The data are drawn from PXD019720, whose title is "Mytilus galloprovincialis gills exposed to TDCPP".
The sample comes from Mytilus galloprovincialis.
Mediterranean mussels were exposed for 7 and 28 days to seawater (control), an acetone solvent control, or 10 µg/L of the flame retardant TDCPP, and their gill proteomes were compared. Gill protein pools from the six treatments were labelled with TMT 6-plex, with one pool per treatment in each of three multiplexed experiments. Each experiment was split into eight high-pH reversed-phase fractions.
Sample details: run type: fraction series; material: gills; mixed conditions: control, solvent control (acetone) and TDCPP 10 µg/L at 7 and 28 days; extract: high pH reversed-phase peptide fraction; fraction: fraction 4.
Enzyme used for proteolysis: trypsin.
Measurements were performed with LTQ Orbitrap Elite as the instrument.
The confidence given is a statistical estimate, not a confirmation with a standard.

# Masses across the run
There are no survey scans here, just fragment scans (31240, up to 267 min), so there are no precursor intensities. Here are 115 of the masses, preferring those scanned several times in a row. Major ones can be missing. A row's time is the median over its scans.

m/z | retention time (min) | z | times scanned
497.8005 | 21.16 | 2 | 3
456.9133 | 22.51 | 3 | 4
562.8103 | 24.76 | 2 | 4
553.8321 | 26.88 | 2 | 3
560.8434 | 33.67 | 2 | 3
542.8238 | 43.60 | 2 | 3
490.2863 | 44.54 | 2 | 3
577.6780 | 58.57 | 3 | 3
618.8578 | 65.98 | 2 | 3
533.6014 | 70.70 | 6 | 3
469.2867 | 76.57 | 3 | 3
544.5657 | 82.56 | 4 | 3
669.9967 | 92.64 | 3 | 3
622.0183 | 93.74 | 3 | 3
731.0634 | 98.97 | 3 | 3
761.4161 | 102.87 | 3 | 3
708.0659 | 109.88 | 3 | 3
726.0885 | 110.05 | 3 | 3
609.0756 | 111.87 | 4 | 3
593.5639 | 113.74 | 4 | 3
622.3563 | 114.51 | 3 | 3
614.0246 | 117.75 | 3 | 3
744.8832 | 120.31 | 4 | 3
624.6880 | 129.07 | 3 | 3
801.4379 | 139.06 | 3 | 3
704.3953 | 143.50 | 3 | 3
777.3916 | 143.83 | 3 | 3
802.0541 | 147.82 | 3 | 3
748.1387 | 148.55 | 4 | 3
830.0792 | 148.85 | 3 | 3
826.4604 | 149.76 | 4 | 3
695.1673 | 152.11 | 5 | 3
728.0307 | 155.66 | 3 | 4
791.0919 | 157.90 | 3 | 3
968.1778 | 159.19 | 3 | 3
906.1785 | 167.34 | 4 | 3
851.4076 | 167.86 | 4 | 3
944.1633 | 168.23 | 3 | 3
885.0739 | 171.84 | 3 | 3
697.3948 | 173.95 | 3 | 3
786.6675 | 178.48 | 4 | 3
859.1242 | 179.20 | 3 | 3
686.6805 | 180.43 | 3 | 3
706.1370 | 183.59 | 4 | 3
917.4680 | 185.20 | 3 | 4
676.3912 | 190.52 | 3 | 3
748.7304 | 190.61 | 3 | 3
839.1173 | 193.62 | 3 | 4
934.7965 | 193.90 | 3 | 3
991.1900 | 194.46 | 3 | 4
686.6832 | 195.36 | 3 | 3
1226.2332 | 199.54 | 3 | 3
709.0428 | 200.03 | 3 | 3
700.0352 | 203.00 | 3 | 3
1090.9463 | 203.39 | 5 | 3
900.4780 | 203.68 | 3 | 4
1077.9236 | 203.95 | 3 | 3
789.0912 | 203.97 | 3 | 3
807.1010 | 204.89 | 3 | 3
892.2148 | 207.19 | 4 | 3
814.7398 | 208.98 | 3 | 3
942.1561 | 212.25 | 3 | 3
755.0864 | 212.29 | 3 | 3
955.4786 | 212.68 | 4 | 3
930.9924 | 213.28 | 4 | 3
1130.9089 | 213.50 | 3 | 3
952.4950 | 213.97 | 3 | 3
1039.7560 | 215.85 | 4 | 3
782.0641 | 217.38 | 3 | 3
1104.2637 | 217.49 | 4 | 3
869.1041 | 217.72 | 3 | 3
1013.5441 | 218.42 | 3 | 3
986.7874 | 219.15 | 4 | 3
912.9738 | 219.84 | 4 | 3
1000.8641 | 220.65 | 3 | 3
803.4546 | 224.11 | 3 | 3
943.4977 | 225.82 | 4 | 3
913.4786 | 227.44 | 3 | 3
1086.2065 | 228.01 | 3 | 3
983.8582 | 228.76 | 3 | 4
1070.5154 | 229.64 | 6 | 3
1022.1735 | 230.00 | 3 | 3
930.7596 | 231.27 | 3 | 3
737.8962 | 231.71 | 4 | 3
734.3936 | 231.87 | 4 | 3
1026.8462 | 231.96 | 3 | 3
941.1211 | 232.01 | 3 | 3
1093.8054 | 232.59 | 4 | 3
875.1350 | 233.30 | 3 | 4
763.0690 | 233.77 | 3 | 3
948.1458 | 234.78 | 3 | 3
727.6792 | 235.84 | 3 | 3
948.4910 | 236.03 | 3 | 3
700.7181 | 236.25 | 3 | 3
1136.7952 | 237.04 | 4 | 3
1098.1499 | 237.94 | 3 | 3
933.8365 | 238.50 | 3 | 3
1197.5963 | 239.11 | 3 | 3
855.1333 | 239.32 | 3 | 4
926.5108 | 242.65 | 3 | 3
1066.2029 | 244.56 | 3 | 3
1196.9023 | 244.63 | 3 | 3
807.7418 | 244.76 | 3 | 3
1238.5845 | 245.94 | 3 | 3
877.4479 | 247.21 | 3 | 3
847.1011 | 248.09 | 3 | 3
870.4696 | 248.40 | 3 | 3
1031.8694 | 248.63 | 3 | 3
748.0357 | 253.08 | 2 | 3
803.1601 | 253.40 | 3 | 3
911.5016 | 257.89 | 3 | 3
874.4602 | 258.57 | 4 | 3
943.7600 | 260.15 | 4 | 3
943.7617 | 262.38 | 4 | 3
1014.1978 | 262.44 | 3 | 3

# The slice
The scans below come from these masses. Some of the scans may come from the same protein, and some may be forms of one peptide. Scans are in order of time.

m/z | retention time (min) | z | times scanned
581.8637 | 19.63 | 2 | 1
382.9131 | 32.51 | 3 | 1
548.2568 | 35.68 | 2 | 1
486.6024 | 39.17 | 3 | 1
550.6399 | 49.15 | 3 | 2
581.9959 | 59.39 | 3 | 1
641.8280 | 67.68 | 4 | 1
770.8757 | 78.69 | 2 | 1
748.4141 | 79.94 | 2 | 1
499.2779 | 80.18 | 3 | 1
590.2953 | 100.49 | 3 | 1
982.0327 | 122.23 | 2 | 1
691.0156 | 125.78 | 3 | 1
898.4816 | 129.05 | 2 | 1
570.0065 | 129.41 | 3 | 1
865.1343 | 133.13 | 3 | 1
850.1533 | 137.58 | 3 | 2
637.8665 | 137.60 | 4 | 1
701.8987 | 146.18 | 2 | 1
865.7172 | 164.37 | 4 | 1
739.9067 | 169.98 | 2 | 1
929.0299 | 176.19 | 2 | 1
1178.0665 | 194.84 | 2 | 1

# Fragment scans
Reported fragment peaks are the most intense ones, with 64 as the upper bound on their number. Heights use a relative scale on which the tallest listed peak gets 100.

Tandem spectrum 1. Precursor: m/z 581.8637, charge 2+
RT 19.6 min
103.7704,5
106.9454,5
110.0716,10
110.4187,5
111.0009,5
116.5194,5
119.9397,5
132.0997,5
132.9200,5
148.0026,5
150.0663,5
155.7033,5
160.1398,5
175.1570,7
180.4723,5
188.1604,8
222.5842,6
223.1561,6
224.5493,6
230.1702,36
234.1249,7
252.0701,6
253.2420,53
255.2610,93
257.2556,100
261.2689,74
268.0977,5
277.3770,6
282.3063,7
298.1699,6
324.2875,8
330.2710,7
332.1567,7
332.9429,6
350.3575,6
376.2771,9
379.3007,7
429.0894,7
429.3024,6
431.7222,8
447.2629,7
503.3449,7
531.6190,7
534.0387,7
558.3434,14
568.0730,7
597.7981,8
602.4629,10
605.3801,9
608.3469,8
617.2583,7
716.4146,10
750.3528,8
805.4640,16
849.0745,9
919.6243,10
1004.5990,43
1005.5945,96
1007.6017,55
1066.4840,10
Identified fragments: y_1 +K(+229.16) = 376.2771 | y_4 +ASA = 605.3801 | y_6 +AE = 805.4640 | b_2 +K(+229.16)A = 429.3024 | b_3 +E = 558.3434 | b_5 +AS = 716.4146 | a_1 = 330.2710 | tag ion = 230.1702
Candidate sequences: {"K(+229.16)AEASAK(+229.16)": "45%", "(+229.16)-KAEASAK(+229.16)": "10%", "another sequence or form": "45%"}
The peaks do not settle the modification site.
Source protein: Protein disulfide-isomerase (MGAL_10B011470, A0A8B6EJ02), if the peptide is right

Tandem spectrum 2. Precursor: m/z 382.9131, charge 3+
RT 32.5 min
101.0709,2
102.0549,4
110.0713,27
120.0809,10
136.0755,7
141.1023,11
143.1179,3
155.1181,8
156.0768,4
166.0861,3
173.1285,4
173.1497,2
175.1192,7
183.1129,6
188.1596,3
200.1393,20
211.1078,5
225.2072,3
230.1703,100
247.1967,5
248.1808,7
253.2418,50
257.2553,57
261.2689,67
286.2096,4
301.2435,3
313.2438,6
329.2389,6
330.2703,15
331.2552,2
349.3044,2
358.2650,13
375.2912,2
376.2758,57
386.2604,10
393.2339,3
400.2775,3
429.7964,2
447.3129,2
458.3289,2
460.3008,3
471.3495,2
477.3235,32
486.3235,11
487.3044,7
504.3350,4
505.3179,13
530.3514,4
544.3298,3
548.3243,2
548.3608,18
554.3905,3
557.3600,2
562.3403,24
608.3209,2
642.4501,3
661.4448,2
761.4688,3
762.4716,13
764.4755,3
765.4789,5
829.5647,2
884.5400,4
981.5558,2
Identified fragments: no ion series assigned
Candidate sequences: no reliable match

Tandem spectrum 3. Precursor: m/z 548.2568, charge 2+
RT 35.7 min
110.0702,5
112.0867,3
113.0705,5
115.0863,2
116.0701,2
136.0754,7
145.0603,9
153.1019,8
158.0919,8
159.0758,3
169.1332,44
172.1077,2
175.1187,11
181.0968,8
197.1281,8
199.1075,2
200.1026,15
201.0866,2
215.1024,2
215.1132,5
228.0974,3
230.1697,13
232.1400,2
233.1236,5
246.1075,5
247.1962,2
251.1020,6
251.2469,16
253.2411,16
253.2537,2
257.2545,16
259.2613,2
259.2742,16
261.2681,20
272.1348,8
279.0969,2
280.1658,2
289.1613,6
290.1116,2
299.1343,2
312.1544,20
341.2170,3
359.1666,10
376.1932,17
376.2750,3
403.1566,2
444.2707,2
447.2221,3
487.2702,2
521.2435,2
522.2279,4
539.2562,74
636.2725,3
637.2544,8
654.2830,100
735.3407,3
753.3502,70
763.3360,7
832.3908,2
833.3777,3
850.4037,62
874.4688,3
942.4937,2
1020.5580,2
Identified fragments: y_1 +R = 175.1187 | y_2 +G = 232.1400 | y_3 +G = 289.1613 | y_4 +S = 376.1932 | y_5 +Y = 539.2562 | y_6 +D = 654.2830 | y_7 +V = 753.3502 | y_8 +P = 850.4037 | b_2 +SG = 145.0603 | b_3 +T = 246.1075 | y_1-NH3 = 158.0919 | y_2-NH3 = 215.1132 | y_3-NH3 = 272.1348 | y_4-NH3 = 359.1666 | y_5-H2O = 521.2435 | y_5-NH3 = 522.2279 | y_6-H2O = 636.2725 | y_6-NH3 = 637.2544 | y_7-H2O = 735.3407 | y_8-H2O = 832.3908 | y_8-NH3 = 833.3777 | b_3-H2O = 228.0974 | int(GT) = 159.0758 | int(PV-CO) = 169.1332 | int(TP-H2O) = 181.0968 | int(PV) = 197.1281 | int(TP) = 199.1075 | int(VD) = 215.1024 | int(YS) = 251.1020 | int(DY) = 279.0969 | int(PVD) = 312.1544 | imm R-NH3 = 112.0867 | imm Y = 136.0754
Candidate sequences: {"SGTPVDYSGGR": "99%"}
Source protein: Protein disulfide-isomerase (MGAL_10B011470, A0A8B6EJ02)

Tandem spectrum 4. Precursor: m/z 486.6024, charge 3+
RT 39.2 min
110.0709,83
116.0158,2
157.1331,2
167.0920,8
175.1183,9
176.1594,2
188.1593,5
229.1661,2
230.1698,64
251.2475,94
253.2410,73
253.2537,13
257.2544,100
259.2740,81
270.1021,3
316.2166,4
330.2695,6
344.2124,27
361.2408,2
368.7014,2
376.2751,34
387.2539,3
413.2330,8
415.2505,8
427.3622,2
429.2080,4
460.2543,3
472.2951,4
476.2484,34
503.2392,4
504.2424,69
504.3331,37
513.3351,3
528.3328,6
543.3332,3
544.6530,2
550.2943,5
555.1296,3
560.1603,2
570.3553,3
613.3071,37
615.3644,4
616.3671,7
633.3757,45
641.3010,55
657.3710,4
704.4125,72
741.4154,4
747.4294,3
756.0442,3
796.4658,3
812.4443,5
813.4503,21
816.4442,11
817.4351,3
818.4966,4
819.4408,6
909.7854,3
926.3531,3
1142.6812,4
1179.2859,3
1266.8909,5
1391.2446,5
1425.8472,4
Identified fragments: y_1 +K(+229.16) = 376.2751 | y_2 +Q = 504.3331 | y_3 +E = 633.3757 | y_4 +A = 704.4125 | b_1 +(+229.16)-N = 344.2124 | b_2 +C(+57.02) = 504.2424 | b_3 +H = 641.3010 | y_3-H2O = 615.3644 | a_1 = 316.2166 | a_2 = 476.2484 | a_3 = 613.3071 | imm H = 110.0709 | tag ion = 230.1698
Candidate sequences: {"(+229.16)-NC(+57.02)HLAEQK(+229.16)": "99%"}
Source protein: Lipoxygenase (MGAL_10B028207, A0A8B6H5J0)

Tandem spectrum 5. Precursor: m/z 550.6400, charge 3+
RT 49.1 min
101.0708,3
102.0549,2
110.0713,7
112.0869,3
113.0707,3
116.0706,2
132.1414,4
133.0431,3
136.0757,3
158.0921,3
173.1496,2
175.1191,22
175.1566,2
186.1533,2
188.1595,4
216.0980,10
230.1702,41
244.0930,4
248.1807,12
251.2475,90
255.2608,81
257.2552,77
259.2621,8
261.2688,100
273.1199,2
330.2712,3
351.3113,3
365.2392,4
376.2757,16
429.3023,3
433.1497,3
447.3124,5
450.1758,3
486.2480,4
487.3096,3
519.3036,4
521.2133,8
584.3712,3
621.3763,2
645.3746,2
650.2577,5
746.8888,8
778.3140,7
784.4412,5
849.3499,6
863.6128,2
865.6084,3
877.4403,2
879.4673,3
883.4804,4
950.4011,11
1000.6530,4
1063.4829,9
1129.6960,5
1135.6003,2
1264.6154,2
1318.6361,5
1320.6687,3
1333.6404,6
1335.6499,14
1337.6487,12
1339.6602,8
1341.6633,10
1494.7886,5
Identified fragments: y_1 +R = 175.1191 | y_3 +C(+57.02)D = 450.1758 | y_4 +A = 521.2133 | y_5 +E = 650.2577 | y_6 +Q = 778.3140 | y_7 +A = 849.3499 | y_8 +T = 950.4011 | y_9 +I = 1063.4829 | b_5 = 1000.6530 | b_6 +E = 1129.6960 | y_1-NH3 = 158.0921 | y_2-NH3 = 273.1199 | y_3-NH3 = 433.1497 | imm Q = 101.0708 | imm E = 102.0549 | imm R-NH3 = 112.0869 | imm C(cam) = 133.0431 | tag ion = 230.1702
Candidate sequences: {"(+229.16)-K(+229.16)ITAQEAC(+57.02)DR": "90%"}
Source protein: Uncharacterized protein (MGAL_10B040977, A0A8B6FPG3)

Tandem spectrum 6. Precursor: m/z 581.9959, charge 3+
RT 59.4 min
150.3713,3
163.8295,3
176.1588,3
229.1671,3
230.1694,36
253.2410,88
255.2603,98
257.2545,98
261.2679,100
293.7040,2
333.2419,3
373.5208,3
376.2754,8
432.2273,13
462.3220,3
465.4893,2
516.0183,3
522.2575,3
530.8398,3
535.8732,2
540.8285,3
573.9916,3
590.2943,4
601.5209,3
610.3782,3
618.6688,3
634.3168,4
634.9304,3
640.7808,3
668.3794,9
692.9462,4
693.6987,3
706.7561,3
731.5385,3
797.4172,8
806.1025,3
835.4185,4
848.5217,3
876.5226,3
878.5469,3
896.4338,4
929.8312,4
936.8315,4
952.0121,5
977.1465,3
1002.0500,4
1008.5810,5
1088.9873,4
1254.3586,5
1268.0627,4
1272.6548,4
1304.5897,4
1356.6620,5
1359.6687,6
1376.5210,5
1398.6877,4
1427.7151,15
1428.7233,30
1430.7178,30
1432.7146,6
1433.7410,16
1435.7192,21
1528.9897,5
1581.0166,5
Identified fragments: y_1 +K(+229.16) = 376.2754 | y_3 +YE = 668.3794 | y_4 +E = 797.4172 | b_2 +(+229.16)-SD = 432.2273 | b_4 +SA = 590.2943 | tag ion = 230.1694
Candidate sequences: {"(+229.16)-SDSAK(+229.16)EYEK(+229.16)": "90%"}
Source protein: Protein disulfide-isomerase (MGAL_10B011470, A0A8B6EJ02)

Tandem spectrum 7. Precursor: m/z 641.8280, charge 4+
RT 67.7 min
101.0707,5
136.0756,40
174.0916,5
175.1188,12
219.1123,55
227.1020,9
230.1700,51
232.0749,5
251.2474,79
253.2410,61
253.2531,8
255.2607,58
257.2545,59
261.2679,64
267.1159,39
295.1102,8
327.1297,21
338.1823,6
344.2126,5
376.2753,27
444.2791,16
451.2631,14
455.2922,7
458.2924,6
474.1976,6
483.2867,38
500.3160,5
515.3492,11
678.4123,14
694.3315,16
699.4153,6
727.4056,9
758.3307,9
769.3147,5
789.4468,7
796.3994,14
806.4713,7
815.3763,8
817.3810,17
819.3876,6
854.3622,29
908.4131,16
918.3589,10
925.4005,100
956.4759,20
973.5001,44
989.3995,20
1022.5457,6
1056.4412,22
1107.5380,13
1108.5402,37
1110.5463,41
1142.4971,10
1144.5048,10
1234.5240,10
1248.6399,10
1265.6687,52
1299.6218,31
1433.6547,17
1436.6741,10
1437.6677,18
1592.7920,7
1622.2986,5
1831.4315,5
Identified fragments: y_1 +K(+229.16) = 376.2753 | y_8 = 1265.6687 | y_11(2+) +PND = 796.3994 | b_1 +(+229.16)-N = 344.2126 | b_2 +R = 500.3160 | b_6 = 973.5001 | b_9 +PND = 1299.6218 | y_2-NH3 = 515.3492 | y_3-NH3 = 678.4123 | y_4-NH3 = 806.4713 | y_6-NH3 = 1022.5457 | y_8-NH3 = 1248.6399 | b_2-NH3 = 483.2867 | b_4-NH3 = 727.4056 | b_6-NH3 = 956.4759 | int(NDP) = 327.1297 | int(PFND) = 474.1976 | imm Q = 101.0707 | imm Y = 136.0756 | tag ion = 230.1700
Candidate sequences: {"(+229.16)-NRPFNDPNDPESEQYRK(+229.16)": "90%"}
Source protein: Heterogeneous nuclear ribonucleoprotein A1/A3 (MGAL_10B015944, A0A8B6D225)

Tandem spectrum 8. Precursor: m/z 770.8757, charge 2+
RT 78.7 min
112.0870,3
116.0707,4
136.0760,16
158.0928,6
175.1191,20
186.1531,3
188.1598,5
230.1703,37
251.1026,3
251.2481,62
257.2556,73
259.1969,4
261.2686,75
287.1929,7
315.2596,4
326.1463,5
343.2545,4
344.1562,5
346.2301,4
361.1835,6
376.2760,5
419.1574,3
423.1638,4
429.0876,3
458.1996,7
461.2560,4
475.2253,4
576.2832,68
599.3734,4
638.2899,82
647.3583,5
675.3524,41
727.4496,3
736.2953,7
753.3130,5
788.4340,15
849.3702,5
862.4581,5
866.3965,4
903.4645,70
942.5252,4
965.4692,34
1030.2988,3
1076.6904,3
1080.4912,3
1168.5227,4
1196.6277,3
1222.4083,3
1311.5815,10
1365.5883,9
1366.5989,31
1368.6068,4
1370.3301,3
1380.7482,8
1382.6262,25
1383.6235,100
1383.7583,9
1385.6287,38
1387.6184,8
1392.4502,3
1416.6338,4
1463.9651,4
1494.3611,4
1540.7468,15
Identified fragments: y_1 +R = 175.1191 | y_3 +GE = 361.1835 | y_4 +N = 475.2253 | y_5 +Y = 638.2899 | y_6 +D = 753.3130 | y_7 +I = 866.3965 | y_8 +V = 965.4692 | y_9 +D = 1080.4912 | b_1 +(+229.16)-G = 287.1929 | b_3 +SS = 461.2560 | b_4 +D = 576.2832 | b_5 +V = 675.3524 | b_6 +I = 788.4340 | b_7 +D = 903.4645 | y_1-NH3 = 158.0928 | y_3-NH3 = 344.1562 | y_4-NH3 = 458.1996 | y_6-NH3 = 736.2953 | y_7-NH3 = 849.3702 | a_1 = 259.1969 | a_2 = 346.2301 | a_5 = 647.3583 | precursor = 1540.7468 | imm R-NH3 = 112.0870 | imm Y = 136.0760 | tag ion = 230.1703
Candidate sequences: {"(+229.16)-GSSDVIDYNGER": "99%"}
Source protein: Protein disulfide-isomerase (MGAL_10B011470, A0A8B6EJ02)

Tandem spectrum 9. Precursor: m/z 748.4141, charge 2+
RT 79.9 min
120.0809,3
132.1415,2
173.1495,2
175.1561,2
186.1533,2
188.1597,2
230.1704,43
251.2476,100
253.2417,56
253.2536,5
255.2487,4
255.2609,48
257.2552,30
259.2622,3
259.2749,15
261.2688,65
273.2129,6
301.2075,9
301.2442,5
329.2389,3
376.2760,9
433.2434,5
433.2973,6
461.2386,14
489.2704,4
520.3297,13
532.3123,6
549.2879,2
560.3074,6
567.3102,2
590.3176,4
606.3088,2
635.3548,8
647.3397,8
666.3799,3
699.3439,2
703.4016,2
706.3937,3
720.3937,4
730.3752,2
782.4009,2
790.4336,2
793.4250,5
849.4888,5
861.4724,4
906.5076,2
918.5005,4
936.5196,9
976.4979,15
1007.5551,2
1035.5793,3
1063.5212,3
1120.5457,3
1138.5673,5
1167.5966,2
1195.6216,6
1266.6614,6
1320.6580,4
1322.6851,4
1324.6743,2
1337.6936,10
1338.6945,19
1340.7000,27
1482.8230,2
Identified fragments: y_1 +K(+229.16) = 376.2760 | y_2 +G = 433.2973 | y_3 +S = 520.3297 | y_4 +D = 635.3548 | y_6 +TI = 849.4888 | y_7 +S = 936.5196 | y_9 +C(+57.02)V = 1195.6216 | b_1 +(+229.16)-A = 301.2075 | b_2 +C(+57.02) = 461.2386 | b_3 +V = 560.3074 | b_4 +S = 647.3397 | b_6 +TI = 861.4724 | b_7 +D = 976.4979 | b_8 +S = 1063.5212 | b_9 +G = 1120.5457 | b_5-H2O = 730.3752 | a_1 = 273.2129 | a_2 = 433.2434 | a_3 = 532.3123 | tag ion = 230.1704
Candidate sequences: {"(+229.16)-AC(+57.02)VSTIDSGK(+229.16)": "99%"}
Source protein: Isocitrate dehydrogenase [NADP] (I1VYX4)

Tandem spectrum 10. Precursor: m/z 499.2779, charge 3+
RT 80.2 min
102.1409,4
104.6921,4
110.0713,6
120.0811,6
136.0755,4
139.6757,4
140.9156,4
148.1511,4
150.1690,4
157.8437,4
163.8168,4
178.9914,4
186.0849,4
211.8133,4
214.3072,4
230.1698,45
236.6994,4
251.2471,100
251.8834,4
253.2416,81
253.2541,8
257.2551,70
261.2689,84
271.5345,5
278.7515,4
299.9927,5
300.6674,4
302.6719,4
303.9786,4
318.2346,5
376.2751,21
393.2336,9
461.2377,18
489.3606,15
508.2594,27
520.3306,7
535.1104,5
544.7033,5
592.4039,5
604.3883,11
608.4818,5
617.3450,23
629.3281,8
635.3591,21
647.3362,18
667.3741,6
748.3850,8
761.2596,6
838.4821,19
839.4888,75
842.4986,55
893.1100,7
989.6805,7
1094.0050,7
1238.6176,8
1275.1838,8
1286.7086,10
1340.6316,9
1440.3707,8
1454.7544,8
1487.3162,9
The same neutral mass as scan 9, at another charge and at about the same time. Recurring here: that scan's b_2, b_4, y_1, y_3 and y_4.
Identified fragments: y_1 +K(+229.16) = 376.2751 | y_3 +SG = 520.3306 | y_4 +D = 635.3591 | b_2 +(+229.16)-AC(+57.02) = 461.2377 | b_4 +VS = 647.3362 | b_5 +T = 748.3850 | y_4-H2O = 617.3450 | b_4-H2O = 629.3281 | tag ion = 230.1698
Candidate sequences: {"(+229.16)-AC(+57.02)VSTIDSGK(+229.16)": "90%"}
Source protein: Isocitrate dehydrogenase [NADP] (I1VYX4)

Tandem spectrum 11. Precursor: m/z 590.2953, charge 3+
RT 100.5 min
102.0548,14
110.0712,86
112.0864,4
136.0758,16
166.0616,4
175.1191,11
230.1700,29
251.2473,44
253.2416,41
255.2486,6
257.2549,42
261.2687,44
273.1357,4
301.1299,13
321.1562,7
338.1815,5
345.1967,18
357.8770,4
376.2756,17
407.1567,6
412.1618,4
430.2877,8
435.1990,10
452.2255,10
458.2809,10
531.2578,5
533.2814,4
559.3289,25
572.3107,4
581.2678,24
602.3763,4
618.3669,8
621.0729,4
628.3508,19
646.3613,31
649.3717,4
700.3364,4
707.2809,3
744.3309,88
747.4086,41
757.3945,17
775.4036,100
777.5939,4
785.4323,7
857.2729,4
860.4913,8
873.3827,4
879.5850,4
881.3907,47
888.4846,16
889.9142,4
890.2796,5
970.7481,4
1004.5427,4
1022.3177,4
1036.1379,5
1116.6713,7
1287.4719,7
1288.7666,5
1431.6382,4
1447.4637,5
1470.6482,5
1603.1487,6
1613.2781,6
Identified fragments: y_1 +R = 175.1191 | y_2 +Y = 338.1815 | y_3 +N = 452.2255 | y_4 +E = 581.2678 | y_5 +Y = 744.3309 | y_6 +H = 881.3907 | b_1 +(+229.16)-D = 345.1967 | b_2 +I = 458.2809 | b_3 +T = 559.3289 | b_4 +S = 646.3613 | b_5 +E = 775.4036 | b_6 +I = 888.4846 | y_2-NH3 = 321.1562 | y_3-NH3 = 435.1990 | b_4-H2O = 628.3508 | b_5-H2O = 757.3945 | a_2 = 430.2877 | a_4 = 618.3669 | a_5 = 747.4086 | a_6 = 860.4913 | int(HY-CO) = 273.1357 | int(HY) = 301.1299 | int(YEN) = 407.1567 | imm E = 102.0548 | imm H = 110.0712 | imm R-NH3 = 112.0864 | imm Y = 136.0758 | tag ion = 230.1700
Candidate sequences: {"(+229.16)-DITSEIHYENYR": "99%"}
Source protein: Septin (MGAL_10B031471, A0A8B6ET38)

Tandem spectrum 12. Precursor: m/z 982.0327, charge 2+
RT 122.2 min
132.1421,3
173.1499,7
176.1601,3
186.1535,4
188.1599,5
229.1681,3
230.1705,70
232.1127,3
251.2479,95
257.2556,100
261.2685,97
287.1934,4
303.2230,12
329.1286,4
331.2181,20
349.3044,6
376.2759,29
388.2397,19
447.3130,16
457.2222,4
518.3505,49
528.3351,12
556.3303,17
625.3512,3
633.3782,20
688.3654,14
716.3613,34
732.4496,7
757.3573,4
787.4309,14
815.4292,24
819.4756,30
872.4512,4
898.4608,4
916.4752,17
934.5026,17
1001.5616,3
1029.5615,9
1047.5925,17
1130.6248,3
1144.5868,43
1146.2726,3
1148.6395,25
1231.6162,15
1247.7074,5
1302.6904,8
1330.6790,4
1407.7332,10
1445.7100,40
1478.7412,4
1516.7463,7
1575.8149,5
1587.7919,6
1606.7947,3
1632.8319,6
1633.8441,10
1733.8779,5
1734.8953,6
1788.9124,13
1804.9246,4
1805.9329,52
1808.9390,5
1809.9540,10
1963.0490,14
Identified fragments: y_1 +K(+229.16) = 376.2759 | y_2 +A = 447.3130 | y_3 +A = 518.3505 | y_4 +D = 633.3782 | y_5 +V = 732.4496 | y_6 +S = 819.4756 | y_7 +D = 934.5026 | y_8 +L = 1047.5925 | y_9 +T = 1148.6395 | y_10 +V = 1247.7074 | y_11 +C(+57.02) = 1407.7332 | y_13 +PA = 1575.8149 | y_14 +G = 1632.8319 | b_1 +(+229.16)-T = 331.2181 | b_2 +G = 388.2397 | b_4 +PA = 556.3303 | b_5 +C(+57.02) = 716.3613 | b_6 +V = 815.4292 | b_7 +T = 916.4752 | b_8 +L = 1029.5615 | b_9 +D = 1144.5868 | b_10 +S = 1231.6162 | b_11 +V = 1330.6790 | b_12 +D = 1445.7100 | b_13 +A = 1516.7463 | b_14 +A = 1587.7919 | y_9-H2O = 1130.6248 | b_7-H2O = 898.4608 | a_1 = 303.2230 | a_4 = 528.3351 | a_5 = 688.3654 | a_6 = 787.4309 | a_8 = 1001.5616 | a_11 = 1302.6904 | precursor = 1963.0490 | int(PAC(+57.02)) = 329.1286 | tag ion = 230.1705 | y_14 isotope = 1633.8441
Candidate sequences: {"(+229.16)-TGPAC(+57.02)VTLDSVDAAK(+229.16)": "99%"}
Source protein: Protein disulfide-isomerase (MGAL_10B011470, A0A8B6EJ02)

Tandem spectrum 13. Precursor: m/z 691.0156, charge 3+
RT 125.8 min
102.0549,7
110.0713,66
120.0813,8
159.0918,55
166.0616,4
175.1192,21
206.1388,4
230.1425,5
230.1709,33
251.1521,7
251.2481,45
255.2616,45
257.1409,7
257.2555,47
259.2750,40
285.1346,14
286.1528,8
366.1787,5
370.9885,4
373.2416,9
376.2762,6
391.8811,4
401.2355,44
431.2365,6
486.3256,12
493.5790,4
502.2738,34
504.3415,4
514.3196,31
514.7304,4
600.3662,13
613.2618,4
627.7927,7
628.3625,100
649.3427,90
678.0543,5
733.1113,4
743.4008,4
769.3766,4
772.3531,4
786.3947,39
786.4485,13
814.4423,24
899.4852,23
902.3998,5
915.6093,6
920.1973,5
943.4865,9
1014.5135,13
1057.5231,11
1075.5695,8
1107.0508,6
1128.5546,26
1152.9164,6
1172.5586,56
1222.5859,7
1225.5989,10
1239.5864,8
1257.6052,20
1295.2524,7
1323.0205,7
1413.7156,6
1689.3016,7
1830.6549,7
Identified fragments: y_1 +R = 175.1192 | y_3 +QQ = 431.2365 | y_4 +A = 502.2738 | y_5 +F = 649.3427 | y_6 +H = 786.3947 | y_7 +L = 899.4852 | y_8 +D = 1014.5135 | y_9 +N = 1128.5546 | y_10 +E = 1257.6052 | b_2 +(+229.16)-GN = 401.2355 | b_3 +I = 514.3196 | b_4 +N = 628.3625 | b_5 +W = 814.4423 | b_6 +E = 943.4865 | b_7 +N = 1057.5231 | b_8 +D = 1172.5586 | y_2-NH3 = 286.1528 | y_6-NH3 = 769.3766 | y_10-H2O = 1239.5864 | a_2 = 373.2416 | a_3 = 486.3256 | a_4 = 600.3662 | a_5 = 786.4485 | int(LH) = 251.1521 | int(HF-CO) = 257.1409 | int(HF) = 285.1346 | int(DLH) = 366.1787 | imm E = 102.0549 | imm H = 110.0713 | imm F = 120.0813 | imm W = 159.0918 | tag ion = 230.1709
Candidate sequences: {"(+229.16)-GNINWENDLHFAQQR": "99%"}
Source protein: Lipoxygenase (MGAL_10B028207, A0A8B6H5J0)

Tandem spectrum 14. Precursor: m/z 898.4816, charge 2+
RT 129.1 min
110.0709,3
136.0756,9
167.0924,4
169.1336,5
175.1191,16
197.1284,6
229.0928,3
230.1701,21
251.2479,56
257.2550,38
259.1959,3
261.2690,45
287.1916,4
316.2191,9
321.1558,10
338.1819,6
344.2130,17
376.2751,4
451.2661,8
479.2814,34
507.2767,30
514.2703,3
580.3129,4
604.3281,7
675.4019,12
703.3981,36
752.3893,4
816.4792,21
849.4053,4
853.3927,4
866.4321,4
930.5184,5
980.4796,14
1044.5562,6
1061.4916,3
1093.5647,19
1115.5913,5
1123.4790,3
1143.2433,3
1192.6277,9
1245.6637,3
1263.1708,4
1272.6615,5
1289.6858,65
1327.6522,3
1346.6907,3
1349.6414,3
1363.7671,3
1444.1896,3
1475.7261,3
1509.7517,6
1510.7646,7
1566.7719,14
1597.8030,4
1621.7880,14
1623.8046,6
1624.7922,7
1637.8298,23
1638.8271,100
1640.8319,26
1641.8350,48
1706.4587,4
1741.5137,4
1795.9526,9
Identified fragments: y_1 +R = 175.1191 | y_2 +Y = 338.1819 | y_3 +I = 451.2661 | y_4 +E = 580.3129 | y_6 +AT = 752.3893 | y_7 +N = 866.4321 | y_8 +N = 980.4796 | y_9 +L = 1093.5647 | y_10 +V = 1192.6277 | y_11 +P = 1289.6858 | y_13 +GY = 1509.7517 | b_1 +(+229.16)-G = 287.1916 | b_2 +G = 344.2130 | b_3 +Y = 507.2767 | b_4 +P = 604.3281 | b_5 +V = 703.3981 | b_6 +L = 816.4792 | b_7 +N = 930.5184 | b_8 +N = 1044.5562 | b_9 +A = 1115.5913 | y_2-NH3 = 321.1558 | y_7-NH3 = 849.4053 | y_11-NH3 = 1272.6615 | a_1 = 259.1959 | a_2 = 316.2191 | a_3 = 479.2814 | a_5 = 675.4019 | precursor = 1795.9526 | int(PV-CO) = 169.1336 | int(PV) = 197.1284 | int(NN) = 229.0928 | imm Y = 136.0756 | tag ion = 230.1701 | y_13 isotope = 1510.7646
Candidate sequences: {"(+229.16)-GGYPVLNNATEIYR": "99%"}
Source protein: NIPSNAP domain-containing protein (MGAL_10B048721, A0A8B6HP87)

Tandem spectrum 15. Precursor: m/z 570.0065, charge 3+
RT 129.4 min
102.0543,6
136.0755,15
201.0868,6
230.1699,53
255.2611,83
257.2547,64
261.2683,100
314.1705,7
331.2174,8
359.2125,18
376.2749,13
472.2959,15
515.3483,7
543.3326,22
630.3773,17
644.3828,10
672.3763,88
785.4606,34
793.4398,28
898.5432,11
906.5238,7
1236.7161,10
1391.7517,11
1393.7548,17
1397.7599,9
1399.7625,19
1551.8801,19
Identified fragments: y_1 +K(+229.16) = 376.2749 | y_8 = 1236.7161 | b_1 +(+229.16)-E = 359.2125 | b_2 +I = 472.2959 | b_3 +A = 543.3326 | b_4 +E = 672.3763 | b_5 +I = 785.4606 | b_6 +L = 898.5432 | y_3-NH3 = 630.3773 | y_4-NH3 = 793.4398 | y_5-NH3 = 906.5238 | a_1 = 331.2174 | a_4 = 644.3828 | int(AE) = 201.0868 | int(IAE) = 314.1705 | imm E = 102.0543 | imm Y = 136.0755 | tag ion = 230.1699
Candidate sequences: {"(+229.16)-EIAEILYDRK(+229.16)": "99%"}
Source protein: Shell nacre collagen-like protein 1 (A0A0K0PUP6)

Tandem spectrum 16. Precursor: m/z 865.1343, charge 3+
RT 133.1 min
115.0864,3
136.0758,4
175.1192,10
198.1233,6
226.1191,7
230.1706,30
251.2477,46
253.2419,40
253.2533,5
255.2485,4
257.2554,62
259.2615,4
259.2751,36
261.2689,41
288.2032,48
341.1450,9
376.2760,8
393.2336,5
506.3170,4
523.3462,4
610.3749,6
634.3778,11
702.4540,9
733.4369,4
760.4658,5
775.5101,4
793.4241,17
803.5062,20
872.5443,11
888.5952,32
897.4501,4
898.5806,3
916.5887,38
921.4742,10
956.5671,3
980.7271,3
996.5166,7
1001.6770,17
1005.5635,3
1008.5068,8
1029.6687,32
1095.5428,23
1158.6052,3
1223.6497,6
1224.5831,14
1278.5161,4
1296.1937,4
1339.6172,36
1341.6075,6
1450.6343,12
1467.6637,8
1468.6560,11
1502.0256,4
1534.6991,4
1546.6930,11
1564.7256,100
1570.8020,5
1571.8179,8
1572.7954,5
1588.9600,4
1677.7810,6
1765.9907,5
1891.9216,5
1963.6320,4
Identified fragments: y_1 +R = 175.1192 | y_2 +L = 288.2032 | y_6 = 793.4241 | y_7 +Q = 921.4742 | y_8 +S = 1008.5068 | y_9 +S = 1095.5428 | y_10 +E = 1224.5831 | y_11 +D = 1339.6172 | y_12 +Q = 1467.6637 | y_13 +P = 1564.7256 | y_14 +L = 1677.7810 | y_16 +TL = 1891.9216 | b_2 +(+229.16)-K(+229.16)D = 702.4540 | b_3 +T = 803.5062 | b_4 +L = 916.5887 | b_5 +L = 1029.6687 | y_12-NH3 = 1450.6343 | y_13-H2O = 1546.6930 | b_4-H2O = 898.5806 | a_3 = 775.5101 | a_4 = 888.5952 | a_5 = 1001.6770 | int(PQ-CO) = 198.1233 | int(PQ) = 226.1191 | int(PQD) = 341.1450 | imm Y = 136.0758 | tag ion = 230.1706 | y_12 isotope = 1468.6560
Candidate sequences: {"(+229.16)-K(+229.16)DTLLPQDESSQYNLDLR": "99%"}
Source protein: Lipoxygenase (MGAL_10B028207, A0A8B6H5J0)
Further peaks fit a co-eluting peptide: (+229.16)-YLQVVGDDAYK(+229.16), charge 2, m/z 864.98; its peaks: y_1 = 376.2760 | b_2 = 506.3170 | y_3 = 610.3749 | b_3 = 634.3778 | y_6 = 897.4501 | y_7 = 996.5166 | y_9 = 1223.6497

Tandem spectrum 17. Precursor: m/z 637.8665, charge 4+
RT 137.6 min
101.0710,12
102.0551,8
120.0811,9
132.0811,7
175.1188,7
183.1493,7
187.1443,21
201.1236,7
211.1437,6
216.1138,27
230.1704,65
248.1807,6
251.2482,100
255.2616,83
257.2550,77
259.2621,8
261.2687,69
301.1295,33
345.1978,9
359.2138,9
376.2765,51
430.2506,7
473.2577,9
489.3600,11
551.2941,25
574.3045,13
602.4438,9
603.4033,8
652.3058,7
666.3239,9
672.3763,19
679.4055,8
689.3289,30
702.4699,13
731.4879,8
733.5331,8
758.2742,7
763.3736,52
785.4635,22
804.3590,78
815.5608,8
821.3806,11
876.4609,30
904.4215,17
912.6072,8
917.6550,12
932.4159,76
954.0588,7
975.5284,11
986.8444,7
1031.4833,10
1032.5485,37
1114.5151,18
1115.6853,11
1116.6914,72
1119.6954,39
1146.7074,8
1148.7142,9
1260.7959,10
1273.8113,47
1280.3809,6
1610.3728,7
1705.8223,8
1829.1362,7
Identified fragments: y_1 +K(+229.16) = 376.2765 | y_2 +K(+229.16) = 733.5331 | y_4 +AI = 917.6550 | b_1 +(+229.16)-D = 345.1978 | b_2 +Q = 473.2577 | b_3 +T = 574.3045 | b_4 +D = 689.3289 | b_5 +D = 804.3590 | b_6 +Q = 932.4159 | b_7 +V = 1031.4833 | b_8-H2O = 1114.5151 | a_6 = 904.4215 | imm Q = 101.0710 | tag ion = 230.1704
Candidate sequences: {"(+229.16)-DQTDDQVTIDSALAIK(+229.16)K(+229.16)": "99%"}
Source protein: Isocitrate dehydrogenase [NADP] (I1VYX4)

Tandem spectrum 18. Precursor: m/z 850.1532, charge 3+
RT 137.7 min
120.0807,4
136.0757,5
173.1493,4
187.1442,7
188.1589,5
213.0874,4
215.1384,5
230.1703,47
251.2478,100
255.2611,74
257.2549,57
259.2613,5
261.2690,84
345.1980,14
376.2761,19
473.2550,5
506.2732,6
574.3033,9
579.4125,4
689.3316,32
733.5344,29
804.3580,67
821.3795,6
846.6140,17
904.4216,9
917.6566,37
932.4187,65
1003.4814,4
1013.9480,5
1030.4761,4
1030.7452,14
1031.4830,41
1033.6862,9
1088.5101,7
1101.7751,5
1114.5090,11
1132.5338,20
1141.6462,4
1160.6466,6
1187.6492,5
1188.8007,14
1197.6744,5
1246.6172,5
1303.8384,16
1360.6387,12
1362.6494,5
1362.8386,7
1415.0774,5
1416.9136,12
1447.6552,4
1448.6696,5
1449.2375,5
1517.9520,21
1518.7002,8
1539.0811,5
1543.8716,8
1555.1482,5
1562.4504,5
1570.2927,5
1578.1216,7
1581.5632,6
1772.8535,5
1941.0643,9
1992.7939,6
The same neutral mass as scan 17, at another charge and at about the same time. The peaks in common include that scan's b_3, b_4, b_5, b_6, b_7, y_1, y_2 and y_4.
Identified fragments: y_1 +K(+229.16) = 376.2761 | y_2 +K(+229.16) = 733.5344 | y_3 +I = 846.6140 | y_4 +A = 917.6566 | y_5 +L = 1030.7452 | y_6 +A = 1101.7751 | y_7 +S = 1188.8007 | y_8 +D = 1303.8384 | y_9 +I = 1416.9136 | y_10 +T = 1517.9520 | b_1 +(+229.16)-D = 345.1980 | b_2 +Q = 473.2550 | b_3 +T = 574.3033 | b_4 +D = 689.3316 | b_5 +D = 804.3580 | b_6 +Q = 932.4187 | b_7 +V = 1031.4830 | b_8 +T = 1132.5338 | b_10 +ID = 1360.6387 | b_11 +S = 1447.6552 | b_12 +A = 1518.7002 | b_8-H2O = 1114.5090 | a_6 = 904.4216 | int(TI-CO) = 187.1442 | int(TI) = 215.1384 | tag ion = 230.1703 | b_11 isotope = 1448.6696
Candidate sequences: {"(+229.16)-DQTDDQVTIDSALAIK(+229.16)K(+229.16)": "99%"}
Source protein: Isocitrate dehydrogenase [NADP] (I1VYX4)

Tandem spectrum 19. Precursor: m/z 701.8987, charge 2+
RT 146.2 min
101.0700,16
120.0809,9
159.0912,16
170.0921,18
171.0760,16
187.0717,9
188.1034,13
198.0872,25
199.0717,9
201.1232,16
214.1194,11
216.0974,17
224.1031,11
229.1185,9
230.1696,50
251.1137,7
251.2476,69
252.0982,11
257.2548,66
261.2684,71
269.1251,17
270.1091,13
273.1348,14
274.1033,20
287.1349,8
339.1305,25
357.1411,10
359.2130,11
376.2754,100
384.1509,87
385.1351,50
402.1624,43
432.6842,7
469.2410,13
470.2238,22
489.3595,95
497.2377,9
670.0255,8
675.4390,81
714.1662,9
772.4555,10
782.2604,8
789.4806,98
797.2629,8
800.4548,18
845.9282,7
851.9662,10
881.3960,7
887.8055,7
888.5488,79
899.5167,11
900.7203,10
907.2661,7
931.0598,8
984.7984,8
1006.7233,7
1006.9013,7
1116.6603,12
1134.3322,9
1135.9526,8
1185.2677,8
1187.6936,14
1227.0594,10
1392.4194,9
Identified fragments: y_1 +K(+229.16) = 376.2754 | y_2 +L = 489.3595 | y_3 +W = 675.4390 | y_4 +N = 789.4806 | y_5 +V = 888.5488 | y_7 +DI = 1116.6603 | y_8 +A = 1187.6936 | b_2 +QS = 216.0974 | b_3 +A = 287.1349 | b_4 +D = 402.1624 | y_4-NH3 = 772.4555 | b_2-H2O = 198.0872 | b_2-NH3 = 199.0717 | b_3-H2O = 269.1251 | b_3-NH3 = 270.1091 | b_4-H2O = 384.1509 | b_4-NH3 = 385.1351 | b_5-H2O = 497.2377 | a_1 = 101.0700 | a_2 = 188.1034 | int(AD) = 187.0717 | int(DI-CO) = 201.1232 | int(VN) = 214.1194 | int(DI) = 229.1185 | int(SAD) = 274.1033 | imm W = 159.0912 | tag ion = 230.1696
Candidate sequences: {"QSADIVNWLK(+229.16)": "99%"}
Source protein: Protein disulfide-isomerase (MGAL_10B011470, A0A8B6EJ02)

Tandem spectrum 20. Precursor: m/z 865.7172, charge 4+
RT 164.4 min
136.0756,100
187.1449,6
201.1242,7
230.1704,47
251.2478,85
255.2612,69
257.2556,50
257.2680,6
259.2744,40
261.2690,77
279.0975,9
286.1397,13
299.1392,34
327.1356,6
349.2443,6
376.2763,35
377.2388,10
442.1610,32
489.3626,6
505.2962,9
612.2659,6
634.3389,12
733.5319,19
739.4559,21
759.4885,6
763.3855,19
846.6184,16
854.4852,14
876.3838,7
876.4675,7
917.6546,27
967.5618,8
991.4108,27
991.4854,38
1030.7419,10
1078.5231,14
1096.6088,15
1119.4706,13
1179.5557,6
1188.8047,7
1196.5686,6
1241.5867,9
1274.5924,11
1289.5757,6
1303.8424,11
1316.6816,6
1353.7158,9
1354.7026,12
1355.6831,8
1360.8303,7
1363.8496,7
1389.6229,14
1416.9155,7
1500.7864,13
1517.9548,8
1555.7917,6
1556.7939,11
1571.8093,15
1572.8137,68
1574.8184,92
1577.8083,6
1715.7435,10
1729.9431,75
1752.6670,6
Against scan 18, the neutral mass is about 911.40 Da heavier. The peaks in common include scan 18's y_2, y_3, y_4, y_5, y_7, y_8, y_9 and y_10. Moved by the same mass: that scan's b_5 to 1715.7435 (b_14 here).
Identified fragments: y_1 +K(+229.16) = 376.2763 | y_2 +K(+229.16) = 733.5319 | y_3 +I = 846.6184 | y_4 +A = 917.6546 | y_5 +L = 1030.7419 | y_7 +SA = 1188.8047 | y_8 +D = 1303.8424 | y_9 +I = 1416.9155 | y_10 +T = 1517.9548 | y_10(2+) = 759.4885 | b_2 +YY = 327.1356 | b_3 +D = 442.1610 | b_5 +LG = 612.2659 | b_14 = 1715.7435 | a_2 = 299.1392 | int(DLG) = 286.1397 | imm Y = 136.0756 | tag ion = 230.1704
Candidate sequences: {"YYDLGLPYRDQTDDQVTIDSALAIK(+229.16)K(+229.16)": "99%"}
Source protein: Isocitrate dehydrogenase [NADP] (I1VYX4)

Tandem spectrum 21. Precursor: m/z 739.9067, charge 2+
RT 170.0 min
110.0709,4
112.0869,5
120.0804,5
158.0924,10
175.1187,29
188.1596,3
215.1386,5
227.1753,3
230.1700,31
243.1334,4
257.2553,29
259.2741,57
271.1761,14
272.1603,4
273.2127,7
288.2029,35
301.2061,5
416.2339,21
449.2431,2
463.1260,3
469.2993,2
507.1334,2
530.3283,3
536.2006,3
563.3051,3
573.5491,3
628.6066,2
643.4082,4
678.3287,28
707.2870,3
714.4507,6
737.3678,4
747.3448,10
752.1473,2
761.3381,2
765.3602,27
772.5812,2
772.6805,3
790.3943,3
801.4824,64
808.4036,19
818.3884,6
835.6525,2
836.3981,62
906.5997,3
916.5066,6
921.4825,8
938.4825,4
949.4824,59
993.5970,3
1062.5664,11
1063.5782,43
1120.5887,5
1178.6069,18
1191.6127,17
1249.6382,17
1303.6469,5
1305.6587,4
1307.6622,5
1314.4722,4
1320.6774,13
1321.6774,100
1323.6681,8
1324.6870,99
Identified fragments: y_1 +R = 175.1187 | y_2 +L = 288.2029 | y_4 +LE = 530.3283 | y_5 +L = 643.4082 | y_6 +A = 714.4507 | y_7 +S = 801.4824 | y_8 +D = 916.5066 | y_9 +F = 1063.5782 | y_10 +D = 1178.6069 | b_1 +(+229.16)-A = 301.2061 | b_2 +D = 416.2339 | b_3 +F = 563.3051 | b_4 +D = 678.3287 | b_5 +S = 765.3602 | b_6 +A = 836.3981 | b_7 +L = 949.4824 | b_8 +L = 1062.5664 | b_9 +E = 1191.6127 | y_1-NH3 = 158.0924 | y_2-NH3 = 271.1761 | b_5-H2O = 747.3448 | b_6-H2O = 818.3884 | a_1 = 273.2127 | a_5 = 737.3678 | a_6 = 808.4036 | a_7 = 921.4825 | int(LE-CO) = 215.1386 | int(LL) = 227.1753 | int(LE) = 243.1334 | int(SAL) = 272.1603 | int(LLEL) = 469.2993 | imm R-NH3 = 112.0869 | imm F = 120.0804 | tag ion = 230.1700
Candidate sequences: {"(+229.16)-ADFDSALLELR": "99%"}
Source protein: Shell nacre collagen-like protein 1 (A0A0K0PUP6)

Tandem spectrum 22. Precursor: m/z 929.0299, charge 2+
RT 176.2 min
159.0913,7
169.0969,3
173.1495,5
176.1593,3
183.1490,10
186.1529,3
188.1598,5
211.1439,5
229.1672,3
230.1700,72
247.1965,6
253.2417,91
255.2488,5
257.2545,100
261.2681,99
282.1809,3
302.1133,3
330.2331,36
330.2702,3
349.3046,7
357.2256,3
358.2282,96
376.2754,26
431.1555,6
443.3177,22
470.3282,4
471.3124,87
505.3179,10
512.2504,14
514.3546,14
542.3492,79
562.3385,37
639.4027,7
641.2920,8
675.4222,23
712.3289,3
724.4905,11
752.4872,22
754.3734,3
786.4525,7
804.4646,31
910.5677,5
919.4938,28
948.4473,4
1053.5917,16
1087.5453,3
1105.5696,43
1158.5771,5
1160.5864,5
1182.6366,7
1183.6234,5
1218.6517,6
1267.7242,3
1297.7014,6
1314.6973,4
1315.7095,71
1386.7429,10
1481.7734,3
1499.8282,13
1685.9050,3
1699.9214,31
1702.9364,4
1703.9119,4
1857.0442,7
Identified fragments: y_1 +K(+229.16) = 376.2754 | y_2 +E = 505.3179 | y_3 +G = 562.3385 | y_4 +L = 675.4222 | y_5 +E = 804.4646 | y_6 +D = 919.4938 | y_7 +W = 1105.5696 | y_8 +I = 1218.6517 | y_9 +P = 1315.7095 | y_10 +A = 1386.7429 | y_11 +L = 1499.8282 | b_1 +(+229.16)-Q = 358.2282 | b_2 +L = 471.3124 | b_3 +A = 542.3492 | b_4 +P = 639.4027 | b_5 +I = 752.4872 | b_7 +WD = 1053.5917 | b_8 +E = 1182.6366 | b_11 +LGE = 1481.7734 | y_5-H2O = 786.4525 | y_9-H2O = 1297.7014 | a_1 = 330.2331 | a_2 = 443.3177 | a_3 = 514.3546 | a_5 = 724.4905 | precursor = 1857.0442 | int(AP) = 169.0969 | int(PI-CO) = 183.1490 | int(PI) = 211.1439 | int(LAP) = 282.1809 | int(WD) = 302.1133 | int(WDE) = 431.1555 | int(PIWD) = 512.2504 | int(PIWDE) = 641.2920 | int(PIWDEL) = 754.3734 | imm W = 159.0913 | tag ion = 230.1700
Candidate sequences: {"(+229.16)-QLAPIWDELGEK(+229.16)": "99%"}
Source protein: Protein disulfide-isomerase (MGAL_10B011470, A0A8B6EJ02)

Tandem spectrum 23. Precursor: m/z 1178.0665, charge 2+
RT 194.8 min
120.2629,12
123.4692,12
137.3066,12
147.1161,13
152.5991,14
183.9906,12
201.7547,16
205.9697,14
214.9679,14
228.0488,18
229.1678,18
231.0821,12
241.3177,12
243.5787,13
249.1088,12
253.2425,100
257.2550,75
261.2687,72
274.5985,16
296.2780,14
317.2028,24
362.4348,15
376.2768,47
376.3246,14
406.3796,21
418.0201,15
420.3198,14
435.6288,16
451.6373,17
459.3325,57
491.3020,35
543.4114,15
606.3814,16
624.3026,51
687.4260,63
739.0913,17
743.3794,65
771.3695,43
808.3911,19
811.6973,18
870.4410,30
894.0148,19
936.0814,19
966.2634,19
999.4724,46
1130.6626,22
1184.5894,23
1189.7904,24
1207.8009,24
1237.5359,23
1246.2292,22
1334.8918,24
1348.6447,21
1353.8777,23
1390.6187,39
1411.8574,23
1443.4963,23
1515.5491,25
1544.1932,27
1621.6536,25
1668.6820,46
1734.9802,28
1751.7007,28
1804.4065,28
Identified fragments: y_1 +K(+229.16) = 376.2768 | y_2 +D = 491.3020 | y_4 +PV = 687.4260 | b_1 +(+229.16)-S = 317.2028 | b_3 +FC(+57.02) = 624.3026 | b_4 +F = 771.3695 | b_5 +V = 870.4410 | b_6 +E = 999.4724 | b_9 +FED = 1390.6187 | a_4 = 743.3794
Candidate sequences: {"(+229.16)-SFC(+57.02)FVEFEDYDPVDK(+229.16)": "99%"}
Source protein: Heterogeneous nuclear ribonucleoprotein A1/A3 (MGAL_10B015944, A0A8B6D225)

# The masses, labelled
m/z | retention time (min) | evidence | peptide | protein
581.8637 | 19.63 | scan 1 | K(+229.16)AEASAK(+229.16) (only a guess) | Protein disulfide-isomerase (A0A8B6EJ02), if the peptide is right
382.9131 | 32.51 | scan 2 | not assigned | -
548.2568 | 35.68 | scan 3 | SGTPVDYSGGR | Protein disulfide-isomerase (A0A8B6EJ02)
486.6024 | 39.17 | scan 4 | (+229.16)-NC(+57.02)HLAEQK(+229.16) | Lipoxygenase (A0A8B6H5J0)
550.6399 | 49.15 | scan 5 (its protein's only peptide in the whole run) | (+229.16)-K(+229.16)ITAQEAC(+57.02)DR | Uncharacterized protein (A0A8B6FPG3) (rests on one peptide)
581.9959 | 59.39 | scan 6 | (+229.16)-SDSAK(+229.16)EYEK(+229.16) | Protein disulfide-isomerase (A0A8B6EJ02)
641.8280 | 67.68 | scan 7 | (+229.16)-NRPFNDPNDPESEQYRK(+229.16) | Heterogeneous nuclear ribonucleoprotein A1/A3 (A0A8B6D225)
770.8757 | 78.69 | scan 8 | (+229.16)-GSSDVIDYNGER | Protein disulfide-isomerase (A0A8B6EJ02)
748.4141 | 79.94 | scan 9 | (+229.16)-AC(+57.02)VSTIDSGK(+229.16) | Isocitrate dehydrogenase [NADP] (I1VYX4)
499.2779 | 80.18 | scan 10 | (+229.16)-AC(+57.02)VSTIDSGK(+229.16) | Isocitrate dehydrogenase [NADP] (I1VYX4)
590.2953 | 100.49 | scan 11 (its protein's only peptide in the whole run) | (+229.16)-DITSEIHYENYR | Septin (A0A8B6ET38) (rests on one peptide)
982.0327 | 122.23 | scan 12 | (+229.16)-TGPAC(+57.02)VTLDSVDAAK(+229.16) | Protein disulfide-isomerase (A0A8B6EJ02)
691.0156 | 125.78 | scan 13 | (+229.16)-GNINWENDLHFAQQR | Lipoxygenase (A0A8B6H5J0)
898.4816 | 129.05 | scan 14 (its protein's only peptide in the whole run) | (+229.16)-GGYPVLNNATEIYR | NIPSNAP domain-containing protein (A0A8B6HP87) (rests on one peptide)
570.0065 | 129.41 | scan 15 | (+229.16)-EIAEILYDRK(+229.16) | Shell nacre collagen-like protein 1 (A0A0K0PUP6)
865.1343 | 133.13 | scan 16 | (+229.16)-K(+229.16)DTLLPQDESSQYNLDLR | Lipoxygenase (A0A8B6H5J0)
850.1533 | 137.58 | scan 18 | (+229.16)-DQTDDQVTIDSALAIK(+229.16)K(+229.16) | Isocitrate dehydrogenase [NADP] (I1VYX4)
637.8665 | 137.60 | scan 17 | (+229.16)-DQTDDQVTIDSALAIK(+229.16)K(+229.16) | Isocitrate dehydrogenase [NADP] (I1VYX4)
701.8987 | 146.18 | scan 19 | QSADIVNWLK(+229.16) | Protein disulfide-isomerase (A0A8B6EJ02)
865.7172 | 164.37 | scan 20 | YYDLGLPYRDQTDDQVTIDSALAIK(+229.16)K(+229.16) | Isocitrate dehydrogenase [NADP] (I1VYX4)
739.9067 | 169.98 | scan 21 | (+229.16)-ADFDSALLELR | Shell nacre collagen-like protein 1 (A0A0K0PUP6)
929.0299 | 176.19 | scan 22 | (+229.16)-QLAPIWDELGEK(+229.16) | Protein disulfide-isomerase (A0A8B6EJ02)
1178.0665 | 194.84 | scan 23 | (+229.16)-SFC(+57.02)FVEFEDYDPVDK(+229.16) | Heterogeneous nuclear ribonucleoprotein A1/A3 (A0A8B6D225)

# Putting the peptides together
- Scans 3, 6, 8, 12, 19 and 22: 6 peptides of Protein disulfide-isomerase (MGAL_10B011470, A0A8B6EJ02). These scans cover residues 106-126, 129-143, 162-170, 398-409 and 445-456 of its 497 residues. Scan 1 may belong here too.
- Scans 4, 13 and 16: 3 peptides of Lipoxygenase (MGAL_10B028207, A0A8B6H5J0). These scans cover residues 191-216 and 296-310 of its 757 residues.
- Scans 7 and 23: 2 peptides of Heterogeneous nuclear ribonucleoprotein A1/A3 (MGAL_10B015944, A0A8B6D225). These scans cover residues 23-39 and 171-185 of its 355 residues.
- Scans 9, 10, 17, 18 and 20: 3 peptides of Isocitrate dehydrogenase [NADP] (I1VYX4). These scans cover residues 79-104 and 399-408 of its 448 residues.
- Scans 15 and 21: 2 peptides of Shell nacre collagen-like protein 1 (A0A0K0PUP6). These scans cover residues 101-110 and 162-172 of its 180 residues.